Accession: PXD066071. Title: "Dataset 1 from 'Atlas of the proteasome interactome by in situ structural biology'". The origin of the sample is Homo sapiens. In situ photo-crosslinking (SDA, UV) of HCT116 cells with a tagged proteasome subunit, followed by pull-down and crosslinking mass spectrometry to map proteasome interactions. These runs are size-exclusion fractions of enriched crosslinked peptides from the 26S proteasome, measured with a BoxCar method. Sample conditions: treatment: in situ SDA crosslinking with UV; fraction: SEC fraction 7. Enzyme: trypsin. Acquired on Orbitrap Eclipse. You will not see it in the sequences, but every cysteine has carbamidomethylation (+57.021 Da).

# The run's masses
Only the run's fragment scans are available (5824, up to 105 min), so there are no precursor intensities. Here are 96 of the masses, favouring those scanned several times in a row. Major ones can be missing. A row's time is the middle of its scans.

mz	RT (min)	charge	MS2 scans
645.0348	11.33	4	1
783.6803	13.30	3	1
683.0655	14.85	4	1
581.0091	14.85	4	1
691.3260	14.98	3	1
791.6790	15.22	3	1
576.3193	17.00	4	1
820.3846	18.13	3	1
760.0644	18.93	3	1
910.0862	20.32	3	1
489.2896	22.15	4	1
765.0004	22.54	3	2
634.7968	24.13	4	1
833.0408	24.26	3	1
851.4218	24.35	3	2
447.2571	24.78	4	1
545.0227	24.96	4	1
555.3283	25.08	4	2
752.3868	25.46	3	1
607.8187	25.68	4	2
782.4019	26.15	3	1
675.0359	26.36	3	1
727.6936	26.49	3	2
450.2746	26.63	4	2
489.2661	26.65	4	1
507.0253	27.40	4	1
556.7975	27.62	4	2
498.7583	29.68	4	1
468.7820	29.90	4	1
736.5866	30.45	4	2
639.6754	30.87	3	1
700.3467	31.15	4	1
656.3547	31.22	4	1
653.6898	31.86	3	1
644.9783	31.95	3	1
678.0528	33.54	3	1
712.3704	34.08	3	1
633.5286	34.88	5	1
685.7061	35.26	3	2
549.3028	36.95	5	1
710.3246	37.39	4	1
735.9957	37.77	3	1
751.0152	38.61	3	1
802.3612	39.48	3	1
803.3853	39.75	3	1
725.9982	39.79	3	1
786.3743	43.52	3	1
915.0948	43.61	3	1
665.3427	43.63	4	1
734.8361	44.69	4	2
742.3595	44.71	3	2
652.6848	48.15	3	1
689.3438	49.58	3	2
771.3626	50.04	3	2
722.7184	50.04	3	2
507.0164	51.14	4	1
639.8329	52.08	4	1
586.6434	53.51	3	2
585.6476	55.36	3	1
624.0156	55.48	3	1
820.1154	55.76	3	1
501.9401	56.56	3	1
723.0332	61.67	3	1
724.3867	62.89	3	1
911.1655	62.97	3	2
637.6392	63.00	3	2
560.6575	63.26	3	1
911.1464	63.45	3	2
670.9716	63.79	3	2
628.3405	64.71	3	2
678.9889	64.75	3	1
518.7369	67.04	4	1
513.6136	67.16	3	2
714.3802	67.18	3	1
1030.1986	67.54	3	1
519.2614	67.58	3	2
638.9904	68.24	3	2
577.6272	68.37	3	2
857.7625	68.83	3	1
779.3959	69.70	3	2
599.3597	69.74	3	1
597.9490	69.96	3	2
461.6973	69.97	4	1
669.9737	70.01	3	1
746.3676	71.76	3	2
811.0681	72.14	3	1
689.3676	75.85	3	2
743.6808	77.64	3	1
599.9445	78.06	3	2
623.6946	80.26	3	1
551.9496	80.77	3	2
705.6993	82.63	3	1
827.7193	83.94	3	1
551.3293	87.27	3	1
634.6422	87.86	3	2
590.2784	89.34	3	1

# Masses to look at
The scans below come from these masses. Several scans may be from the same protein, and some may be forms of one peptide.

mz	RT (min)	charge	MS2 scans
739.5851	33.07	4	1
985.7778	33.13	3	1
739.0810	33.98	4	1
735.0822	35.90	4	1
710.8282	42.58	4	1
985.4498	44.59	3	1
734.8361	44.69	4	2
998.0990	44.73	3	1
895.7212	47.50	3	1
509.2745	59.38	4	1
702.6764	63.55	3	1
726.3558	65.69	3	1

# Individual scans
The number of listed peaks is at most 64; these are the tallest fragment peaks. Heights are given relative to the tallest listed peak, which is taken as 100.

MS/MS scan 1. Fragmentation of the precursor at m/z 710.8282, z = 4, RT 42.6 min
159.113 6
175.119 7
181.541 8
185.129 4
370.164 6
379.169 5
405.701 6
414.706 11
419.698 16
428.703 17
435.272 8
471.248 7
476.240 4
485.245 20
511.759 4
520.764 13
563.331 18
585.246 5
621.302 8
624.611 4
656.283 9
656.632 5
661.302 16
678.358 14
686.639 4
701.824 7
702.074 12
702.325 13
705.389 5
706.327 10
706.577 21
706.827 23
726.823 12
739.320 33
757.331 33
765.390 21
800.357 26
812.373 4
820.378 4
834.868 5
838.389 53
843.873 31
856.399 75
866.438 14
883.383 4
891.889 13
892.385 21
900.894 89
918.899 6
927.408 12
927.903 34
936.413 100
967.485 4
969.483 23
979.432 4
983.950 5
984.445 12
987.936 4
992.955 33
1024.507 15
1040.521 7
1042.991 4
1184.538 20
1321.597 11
Candidates:
#1 SVCHTATVIANSFMHCGTTSDQFLR (almost certain, 99%)
Fragment annotation:
175.119 y1+
435.272 y3+
563.331 y4+
678.358 y5+
765.390 y6+
866.438 y7+
967.485 y8+
1024.507 y9+
1184.538 y10+
1321.597 y11+
661.302 y11++
726.823 y12++
800.357 y13++
843.873 y14++
900.894 y15++
936.413 y16++
624.611 y16+++
992.955 y17++
585.246 b5+
656.283 b6+
757.331 b7+
379.169 b7++
856.399 b8+
428.703 b8++
969.483 b9+
485.245 b9++
1040.521 b10+
520.764 b10++
621.302 b12++
987.936 b18++
834.868 y14-H2O++
891.889 y15-H2O++
892.385 y15-NH3++
927.408 y16-H2O++
927.903 y16-NH3++
983.950 y17-H2O++
984.445 y17-NH3++
739.320 b7-H2O+
370.164 b7-H2O++
838.389 b8-H2O+
419.698 b8-H2O++
476.240 b9-H2O++
511.759 b10-H2O++
820.378 b15-NH3++
979.432 b18-NH3++
159.113 a2+
706.327 parent-H2O++++
706.577 parent-NH3++++
185.129 internal IA
706.827 parent-NH3++++ isotope

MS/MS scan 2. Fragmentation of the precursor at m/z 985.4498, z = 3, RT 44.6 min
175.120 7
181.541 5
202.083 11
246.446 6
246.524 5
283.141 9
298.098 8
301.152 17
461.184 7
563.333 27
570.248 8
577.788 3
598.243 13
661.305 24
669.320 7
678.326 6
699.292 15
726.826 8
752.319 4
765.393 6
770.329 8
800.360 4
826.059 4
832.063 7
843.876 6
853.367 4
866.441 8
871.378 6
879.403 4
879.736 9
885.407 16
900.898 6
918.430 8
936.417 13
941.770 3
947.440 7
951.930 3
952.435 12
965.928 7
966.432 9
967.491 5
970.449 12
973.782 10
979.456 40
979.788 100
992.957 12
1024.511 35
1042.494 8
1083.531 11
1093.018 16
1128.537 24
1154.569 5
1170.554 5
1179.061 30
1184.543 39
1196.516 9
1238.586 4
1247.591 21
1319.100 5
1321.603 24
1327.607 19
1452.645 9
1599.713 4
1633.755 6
Relative to scan 1, this peptide measures about 114.04 Da heavier. Recurring here: scan 1's y11+, y11++, y12++, y13++, y14++, y15++, y16++ and y17++. Shifted by that mass: scan 1's b5+ to 699.292 (b6+ here), b6+ to 770.329 (b7+ here), b7+ to 871.378 (b8+ here), b8+ to 970.449 (b9+ here), b9+ to 1083.531 (b10+ here).
Candidates:
#1 NSVCHTATVIANSFMHCGTTSDQFLR (almost certain, 99%)
Fragment annotation:
175.120 y1+
563.333 y4+
765.393 y6+
866.441 y7+
967.491 y8+
1024.511 y9+
1184.543 y10+
1321.603 y11+
661.305 y11++
1452.645 y12+
726.826 y12++
1599.713 y13+
800.360 y13++
843.876 y14++
900.898 y15++
936.417 y16++
992.957 y17++
1042.494 y18++
1093.018 y19++
1128.537 y20++
1179.061 y21++
1247.591 y22++
1327.607 y23++
885.407 y23+++
918.430 y24+++
947.440 y25+++
202.083 b2+
301.152 b3+
461.184 b4+
598.243 b5+
699.292 b6+
770.329 b7+
871.378 b8+
970.449 b9+
1083.531 b10+
1154.569 b11+
577.788 b11++
678.326 b13++
1633.755 b15+
965.928 b17++
1196.516 b22++
1170.554 y21-NH3++
1238.586 y22-H2O++
1319.100 y23-NH3++
283.141 b3-H2O+
752.319 b7-H2O+
853.367 b8-H2O+
952.435 b9-H2O+
669.320 b13-H2O++
570.248 a5+
979.456 parent-H2O+++
979.788 parent-NH3+++
298.098 internal CH
966.432 b17++ isotope

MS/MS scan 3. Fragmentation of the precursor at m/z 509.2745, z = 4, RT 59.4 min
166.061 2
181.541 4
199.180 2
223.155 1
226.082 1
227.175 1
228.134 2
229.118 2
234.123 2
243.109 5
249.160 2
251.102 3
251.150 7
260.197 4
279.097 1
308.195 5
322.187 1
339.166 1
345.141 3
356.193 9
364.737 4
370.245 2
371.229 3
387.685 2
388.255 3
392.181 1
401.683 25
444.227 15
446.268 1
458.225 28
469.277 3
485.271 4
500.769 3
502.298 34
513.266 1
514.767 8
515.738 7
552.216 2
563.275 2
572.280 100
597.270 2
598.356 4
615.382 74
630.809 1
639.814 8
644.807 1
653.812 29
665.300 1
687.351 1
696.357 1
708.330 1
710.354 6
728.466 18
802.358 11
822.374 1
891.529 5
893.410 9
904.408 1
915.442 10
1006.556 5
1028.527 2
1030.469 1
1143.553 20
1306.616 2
Candidates:
#1 IHANHGGDIIDYLLNQLK (almost certain, 99%)
Fragment annotation:
260.197 y2+
388.255 y3+
502.298 y4+
615.382 y5+
308.195 y5++
728.466 y6+
364.737 y6++
891.529 y7+
446.268 y7++
1006.556 y8+
251.150 b2+
322.187 b3+
802.358 b8+
401.683 b8++
915.442 b9+
458.225 b9++
1028.527 b10+
514.767 b10++
1143.553 b11+
572.280 b11++
1306.616 b12+
653.812 b12++
710.354 b13++
370.245 y3-H2O+
371.229 y3-NH3+
485.271 y4-NH3+
598.356 y5-NH3+
563.275 b11-H2O++
644.807 b12-H2O++
223.155 a2+
199.180 internal II-CO
227.175 internal II
228.134 internal LN
229.118 internal DI
243.109 internal NQ
251.102 internal DY-CO
279.097 internal DY
356.193 internal LNQ
392.181 internal IDY
469.277 internal LLNQ

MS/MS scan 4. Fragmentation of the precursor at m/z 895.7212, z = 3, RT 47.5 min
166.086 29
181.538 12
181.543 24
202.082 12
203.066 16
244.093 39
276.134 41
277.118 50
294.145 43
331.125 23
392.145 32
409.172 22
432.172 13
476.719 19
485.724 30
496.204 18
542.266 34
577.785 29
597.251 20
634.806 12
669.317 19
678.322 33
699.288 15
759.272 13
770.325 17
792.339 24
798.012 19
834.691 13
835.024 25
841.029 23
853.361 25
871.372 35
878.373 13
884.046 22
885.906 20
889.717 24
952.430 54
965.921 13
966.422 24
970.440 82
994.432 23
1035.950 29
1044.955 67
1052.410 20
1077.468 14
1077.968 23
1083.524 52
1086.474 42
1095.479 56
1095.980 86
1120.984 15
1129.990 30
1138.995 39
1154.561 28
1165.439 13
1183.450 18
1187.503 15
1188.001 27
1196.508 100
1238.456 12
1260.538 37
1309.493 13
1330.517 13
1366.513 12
Compared with scan 2, this peptide measures about 269.19 Da lighter. Recurring here: scan 2's b8+, b9+, b10+, b11+, b11++, b13++, b17++ and b22++. Moved by the same mass: that scan's y4+ to 294.145 (y2+ here), y6+ to 496.204 (y4+ here), y7+ to 597.251 (y5+ here), y11+ to 1052.410 (y9+ here), y12+ to 1183.450 (y10+ here).
Candidates:
#1 NSVCHTATVIANSFMHCGTTSDQF (almost certain, 99%)
Fragment annotation:
166.086 y1+
294.145 y2+
409.172 y3+
496.204 y4+
597.251 y5+
1052.410 y9+
1183.450 y10+
1330.517 y11+
202.082 b2+
699.288 b6+
770.325 b7+
871.372 b8+
970.440 b9+
485.724 b9++
1083.524 b10+
542.266 b10++
1154.561 b11+
577.785 b11++
634.806 b12++
678.322 b13++
885.906 b16++
965.921 b17++
994.432 b18++
1044.955 b19++
1095.479 b20++
1138.995 b21++
1196.508 b22++
1260.538 b23++
276.134 y2-H2O+
277.118 y2-NH3+
392.145 y3-NH3+
1165.439 y10-H2O+
853.361 b8-H2O+
952.430 b9-H2O+
476.719 b9-H2O++
669.317 b13-H2O++
1035.950 b19-H2O++
1086.474 b20-H2O++
1129.990 b21-H2O++
1187.503 b22-H2O++
1188.001 b22-NH3++
889.717 parent-H2O+++
203.066 internal SD
244.093 internal DQ
331.125 internal SDQ
432.172 internal TSDQ
966.422 b17++ isotope
1095.980 b20++ isotope

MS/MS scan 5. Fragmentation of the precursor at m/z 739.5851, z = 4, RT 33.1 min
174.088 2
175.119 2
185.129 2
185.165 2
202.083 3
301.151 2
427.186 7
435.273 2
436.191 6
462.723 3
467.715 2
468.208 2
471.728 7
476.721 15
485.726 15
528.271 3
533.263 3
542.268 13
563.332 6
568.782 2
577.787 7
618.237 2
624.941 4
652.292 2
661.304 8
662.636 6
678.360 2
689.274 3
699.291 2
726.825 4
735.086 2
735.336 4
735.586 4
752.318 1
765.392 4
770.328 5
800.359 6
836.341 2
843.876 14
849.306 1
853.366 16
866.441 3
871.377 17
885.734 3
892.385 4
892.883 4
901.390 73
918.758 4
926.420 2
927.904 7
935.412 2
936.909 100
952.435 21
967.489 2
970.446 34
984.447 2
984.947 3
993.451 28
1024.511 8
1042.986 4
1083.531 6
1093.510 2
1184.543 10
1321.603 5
Against scan 2, the neutral mass is about 0.98 Da heavier. The peaks in common include scan 2's y8+, y9+, y10+, y11+, y11++, y12++, y13++ and y14++. Shifted by that mass, divided by the ion's charge: scan 2's y15++ to 901.390, y16++ to 936.909, y17++ to 993.451, y18++ to 1042.986, y19++ to 1093.510.
Candidates:
#1 NSVCHTATVIAN[Deamidated]SFMHCGTTSDQFLR (almost certain, 99%)
Fragment annotation:
175.119 y1+
435.273 y3+
563.332 y4+
678.360 y5+
765.392 y6+
866.441 y7+
967.489 y8+
1024.511 y9+
1184.543 y10+
1321.603 y11+
661.304 y11++
726.825 y12++
800.359 y13++
843.876 y14++
901.390 y15++
936.909 y16++
624.941 y16+++
993.451 y17++
662.636 y17+++
1042.986 y18++
1093.510 y19++
885.734 y23+++
918.758 y24+++
202.083 b2+
301.151 b3+
699.291 b6+
770.328 b7+
871.377 b8+
436.191 b8++
970.446 b9+
485.726 b9++
1083.531 b10+
542.268 b10++
577.787 b11++
892.385 y15-H2O++
892.883 y15-NH3++
927.904 y16-H2O++
984.447 y17-H2O++
752.318 b7-H2O+
853.366 b8-H2O+
427.186 b8-H2O++
952.435 b9-H2O+
476.721 b9-H2O++
533.263 b10-H2O++
568.782 b11-H2O++
174.088 a2+
735.086 parent-H2O++++
735.336 parent-NH3++++
185.129 internal IA
735.586 parent-NH3++++ isotope
984.947 y17-H2O++ isotope

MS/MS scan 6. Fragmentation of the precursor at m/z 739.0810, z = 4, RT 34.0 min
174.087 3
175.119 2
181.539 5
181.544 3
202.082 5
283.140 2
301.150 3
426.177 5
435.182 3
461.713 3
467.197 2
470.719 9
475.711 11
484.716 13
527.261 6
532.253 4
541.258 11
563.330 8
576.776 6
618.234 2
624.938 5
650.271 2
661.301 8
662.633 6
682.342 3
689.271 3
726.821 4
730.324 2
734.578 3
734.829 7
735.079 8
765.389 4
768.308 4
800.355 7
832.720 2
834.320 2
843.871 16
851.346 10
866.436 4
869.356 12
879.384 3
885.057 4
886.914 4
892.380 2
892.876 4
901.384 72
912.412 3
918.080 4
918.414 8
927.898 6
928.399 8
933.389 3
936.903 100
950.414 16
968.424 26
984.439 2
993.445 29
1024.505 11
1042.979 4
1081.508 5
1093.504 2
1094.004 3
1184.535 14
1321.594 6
Candidates:
#1 NSVCH[Oxidation]TATVIAN[Ammonia-loss]SFMHCGTTSDQFLR (about even, 40%)
Fragment annotation:
175.119 y1+
563.330 y4+
765.389 y6+
866.436 y7+
1024.505 y9+
1184.535 y10+
1321.594 y11+
661.301 y11++
726.821 y12++
800.355 y13++
843.871 y14++
892.380 y15++
927.898 y16++
984.439 y17++
885.057 y23+++
918.080 y24+++
202.082 b2+
301.150 b3+
283.140 b3-H2O+
768.308 b7-H2O+
869.356 b8-H2O+
435.182 b8-H2O++
968.424 b9-H2O+
484.716 b9-H2O++
1081.508 b10-H2O+
541.258 b10-H2O++
576.776 b11-H2O++
174.087 a2+
734.578 parent-H2O++++
734.829 parent-NH3++++
735.079 parent-NH3++++ isotope
892.876 y15++ isotope
918.414 y24+++ isotope
928.399 y16++ isotope

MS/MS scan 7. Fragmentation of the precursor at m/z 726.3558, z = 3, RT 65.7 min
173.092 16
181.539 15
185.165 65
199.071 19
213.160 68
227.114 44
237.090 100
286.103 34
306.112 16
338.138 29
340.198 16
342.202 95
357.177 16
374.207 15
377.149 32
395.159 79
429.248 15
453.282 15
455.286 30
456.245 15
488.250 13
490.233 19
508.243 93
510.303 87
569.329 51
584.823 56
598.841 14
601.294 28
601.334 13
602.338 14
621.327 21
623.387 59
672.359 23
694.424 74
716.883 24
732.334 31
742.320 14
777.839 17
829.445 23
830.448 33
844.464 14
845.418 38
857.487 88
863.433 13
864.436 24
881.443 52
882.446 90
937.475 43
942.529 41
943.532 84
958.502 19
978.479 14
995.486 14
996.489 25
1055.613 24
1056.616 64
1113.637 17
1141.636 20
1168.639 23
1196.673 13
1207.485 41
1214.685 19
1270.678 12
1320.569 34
Candidates:
#1 DTSPGSAYQEGGGLYALGLIHA (almost certain, 99%)
Fragment annotation:
227.114 y2+
340.198 y3+
453.282 y4+
510.303 y5+
623.387 y6+
694.424 y7+
857.487 y8+
429.248 y8++
1141.636 y12+
1270.678 y13+
937.475 y19++
1207.485 b13+
1320.569 b14+
199.071 b2-H2O+
286.103 b3-H2O+

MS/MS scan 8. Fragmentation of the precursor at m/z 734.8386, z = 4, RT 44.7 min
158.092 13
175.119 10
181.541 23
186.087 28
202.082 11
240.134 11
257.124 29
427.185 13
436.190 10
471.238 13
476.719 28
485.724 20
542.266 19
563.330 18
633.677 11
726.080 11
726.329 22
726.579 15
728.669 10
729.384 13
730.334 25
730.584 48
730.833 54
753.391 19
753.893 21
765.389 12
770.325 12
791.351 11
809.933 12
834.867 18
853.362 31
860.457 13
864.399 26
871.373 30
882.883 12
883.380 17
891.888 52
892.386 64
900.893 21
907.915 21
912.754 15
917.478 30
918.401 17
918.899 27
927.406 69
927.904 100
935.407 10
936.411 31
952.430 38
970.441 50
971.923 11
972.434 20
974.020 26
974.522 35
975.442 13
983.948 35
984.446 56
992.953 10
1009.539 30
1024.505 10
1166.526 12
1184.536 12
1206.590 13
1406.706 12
Candidates: no reliable match

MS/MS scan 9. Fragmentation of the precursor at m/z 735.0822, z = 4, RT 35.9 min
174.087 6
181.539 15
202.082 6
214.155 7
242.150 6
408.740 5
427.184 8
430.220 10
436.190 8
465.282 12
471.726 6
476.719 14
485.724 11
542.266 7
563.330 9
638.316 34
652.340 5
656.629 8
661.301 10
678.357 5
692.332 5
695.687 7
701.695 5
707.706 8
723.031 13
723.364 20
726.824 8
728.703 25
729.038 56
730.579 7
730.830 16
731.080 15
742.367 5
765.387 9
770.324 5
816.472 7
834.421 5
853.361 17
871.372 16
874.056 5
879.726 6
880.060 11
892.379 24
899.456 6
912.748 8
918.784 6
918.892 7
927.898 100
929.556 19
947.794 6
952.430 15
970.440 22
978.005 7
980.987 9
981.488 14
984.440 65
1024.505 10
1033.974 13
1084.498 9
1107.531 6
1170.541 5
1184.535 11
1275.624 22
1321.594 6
Compared with scan 2, this peptide measures about 17.03 Da lighter. Recurring here: scan 2's b9+, y4+, y6+, y9+, y10+, y11+, y11++ and y12++. Moved by the same mass, divided by the ion's charge: scan 2's y15++ to 892.379, y16++ to 927.898, y17++ to 984.440, y18++ to 1033.974, y19++ to 1084.498.
Candidates:
#1 NSVCHTATVIAN[Ammonia-loss]SFMHCGTTSDQFLR (more likely than not, 70%)
Fragment annotation:
563.330 y4+
678.357 y5+
765.387 y6+
1024.505 y9+
1184.535 y10+
1321.594 y11+
661.301 y11++
726.824 y12++
892.379 y15++
927.898 y16++
984.440 y17++
656.629 y17+++
1033.974 y18++
1084.498 y19++
1170.541 y21++
879.726 y23+++
912.748 y24+++
202.082 b2+
770.324 b7+
871.372 b8+
436.190 b8++
970.440 b9+
485.724 b9++
542.266 b10++
918.892 y16-H2O++
853.361 b8-H2O+
427.184 b8-H2O++
952.430 b9-H2O+
476.719 b9-H2O++
174.087 a2+
730.579 parent-H2O++++
730.830 parent-NH3++++
731.080 parent-NH3++++ isotope
880.060 y23+++ isotope

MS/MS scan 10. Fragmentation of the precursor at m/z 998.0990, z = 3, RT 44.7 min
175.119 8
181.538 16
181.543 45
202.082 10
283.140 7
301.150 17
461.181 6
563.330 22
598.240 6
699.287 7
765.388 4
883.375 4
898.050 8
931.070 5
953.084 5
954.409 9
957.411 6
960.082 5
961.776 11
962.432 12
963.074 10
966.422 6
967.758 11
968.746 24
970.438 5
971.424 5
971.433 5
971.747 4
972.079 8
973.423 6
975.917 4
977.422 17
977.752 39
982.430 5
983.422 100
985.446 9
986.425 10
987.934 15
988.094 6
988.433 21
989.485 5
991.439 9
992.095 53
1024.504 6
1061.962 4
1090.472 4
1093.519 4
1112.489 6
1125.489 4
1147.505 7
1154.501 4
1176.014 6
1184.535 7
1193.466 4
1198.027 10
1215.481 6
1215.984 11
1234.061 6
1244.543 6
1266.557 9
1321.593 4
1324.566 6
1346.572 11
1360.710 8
Candidates: unassigned

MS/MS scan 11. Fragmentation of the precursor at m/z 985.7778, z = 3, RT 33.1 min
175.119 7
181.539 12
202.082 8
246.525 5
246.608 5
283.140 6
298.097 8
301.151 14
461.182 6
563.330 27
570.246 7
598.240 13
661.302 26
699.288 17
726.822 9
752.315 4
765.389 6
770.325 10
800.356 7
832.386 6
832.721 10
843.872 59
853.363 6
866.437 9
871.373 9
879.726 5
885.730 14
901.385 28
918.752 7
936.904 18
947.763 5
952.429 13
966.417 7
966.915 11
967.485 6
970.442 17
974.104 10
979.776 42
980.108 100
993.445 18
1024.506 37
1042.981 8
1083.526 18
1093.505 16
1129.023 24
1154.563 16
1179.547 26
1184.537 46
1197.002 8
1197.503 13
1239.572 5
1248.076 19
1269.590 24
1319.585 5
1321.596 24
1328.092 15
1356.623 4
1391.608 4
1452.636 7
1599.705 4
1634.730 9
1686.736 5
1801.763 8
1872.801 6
The same neutral mass as scan 5, in a different charge state and at about the same time. Shared peaks include scan 5's y14++, y15++, y16++, y17++, y18++, y19++, y23+++ and y24+++.
Candidates:
#1 NSVCHTATVIAN[Deamidated]SFMHCGTTSDQFLR (almost certain, 99%)
Fragment annotation:
175.119 y1+
563.330 y4+
765.389 y6+
866.437 y7+
967.485 y8+
1024.506 y9+
1184.537 y10+
1321.596 y11+
661.302 y11++
1452.636 y12+
726.822 y12++
1599.705 y13+
800.356 y13++
1686.736 y14+
843.872 y14++
1801.763 y15+
901.385 y15++
1872.801 y16+
936.904 y16++
993.445 y17++
1042.981 y18++
1093.505 y19++
1129.023 y20++
1179.547 y21++
1248.076 y22++
1328.092 y23++
885.730 y23+++
918.752 y24+++
947.763 y25+++
202.082 b2+
301.151 b3+
461.182 b4+
598.240 b5+
699.288 b6+
770.325 b7+
871.373 b8+
970.442 b9+
1083.526 b10+
1154.563 b11+
1269.590 b12+
1356.623 b13+
1634.730 b15+
966.417 b17++
1197.002 b22++
1239.572 y22-NH3++
1319.585 y23-NH3++
283.140 b3-H2O+
752.315 b7-H2O+
853.363 b8-H2O+
952.429 b9-H2O+
570.246 a5+
979.776 parent-H2O+++
980.108 parent-NH3+++
298.097 internal CH
966.915 b17++ isotope
1197.503 b22++ isotope

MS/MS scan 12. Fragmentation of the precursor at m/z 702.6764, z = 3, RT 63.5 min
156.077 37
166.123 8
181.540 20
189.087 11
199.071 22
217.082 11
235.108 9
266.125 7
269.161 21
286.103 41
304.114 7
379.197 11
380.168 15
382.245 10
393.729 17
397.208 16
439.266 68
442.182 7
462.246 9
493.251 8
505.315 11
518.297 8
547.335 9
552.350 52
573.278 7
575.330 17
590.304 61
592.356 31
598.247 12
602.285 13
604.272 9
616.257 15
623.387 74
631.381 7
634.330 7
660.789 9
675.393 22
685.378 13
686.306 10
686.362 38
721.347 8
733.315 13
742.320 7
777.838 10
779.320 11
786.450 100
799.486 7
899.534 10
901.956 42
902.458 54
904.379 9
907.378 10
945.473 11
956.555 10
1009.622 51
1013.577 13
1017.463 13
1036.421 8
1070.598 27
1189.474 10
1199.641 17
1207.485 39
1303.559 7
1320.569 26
Against scan 7, the neutral mass is about 71.04 Da lighter. Recurring here: that scan's b13+ and b14+. Shifted by that mass: that scan's y2+ to 156.077 (y1+ here), y3+ to 269.161 (y2+ here), y4+ to 382.245 (y3+ here), y5+ to 439.266 (y4+ here), y6+ to 552.350 (y5+ here).
Candidates:
#1 DTSPGSAYQEGGGLYALGLIH (almost certain, 99%)
Fragment annotation:
156.077 y1+
269.161 y2+
382.245 y3+
439.266 y4+
552.350 y5+
623.387 y6+
786.450 y7+
393.729 y7++
899.534 y8+
956.555 y9+
1013.577 y10+
1070.598 y11+
1199.641 y12+
901.956 y18++
945.473 y19++
217.082 b2+
304.114 b3+
616.257 b7+
779.320 b8+
907.378 b9+
1036.421 b10+
1207.485 b13+
1320.569 b14+
199.071 b2-H2O+
286.103 b3-H2O+
598.247 b7-H2O+
1189.474 b13-H2O+
189.087 a2+
235.108 internal AY
604.272 internal PGSAYQ
902.458 y18++ isotope

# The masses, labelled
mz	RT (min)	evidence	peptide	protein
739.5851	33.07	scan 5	NSVCHTATVIAN[Deamidated]SFMHCGTTSDQFLR	PSMD1
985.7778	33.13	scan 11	NSVCHTATVIAN[Deamidated]SFMHCGTTSDQFLR	PSMD1
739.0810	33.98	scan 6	NSVCH[Oxidation]TATVIAN[Ammonia-loss]SFMHCGTTSDQFLR (only a guess)	PSMD1, if the peptide is right
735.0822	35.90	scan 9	NSVCHTATVIAN[Ammonia-loss]SFMHCGTTSDQFLR (uncertain)	PSMD1, if the peptide is right
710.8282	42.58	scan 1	SVCHTATVIANSFMHCGTTSDQFLR	PSMD1
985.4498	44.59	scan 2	NSVCHTATVIANSFMHCGTTSDQFLR	PSMD1
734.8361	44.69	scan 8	not assigned	-
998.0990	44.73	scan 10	not assigned	-
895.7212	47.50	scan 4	NSVCHTATVIANSFMHCGTTSDQF	PSMD1
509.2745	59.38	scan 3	IHANHGGDIIDYLLNQLK	PSMD1
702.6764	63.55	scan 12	DTSPGSAYQEGGGLYALGLIH	PSMD1
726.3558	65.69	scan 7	DTSPGSAYQEGGGLYALGLIHA	PSMD1

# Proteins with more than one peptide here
- Scans 1, 2, 3, 4, 5, 7, 11 and 12: 6 peptides of 26S proteasome non-ATPase regulatory subunit 1 (PSMD1, Q99460). These scans cover residues 362-387 and 430-466 of its 953 residues. Scans 6 and 9 may belong here too.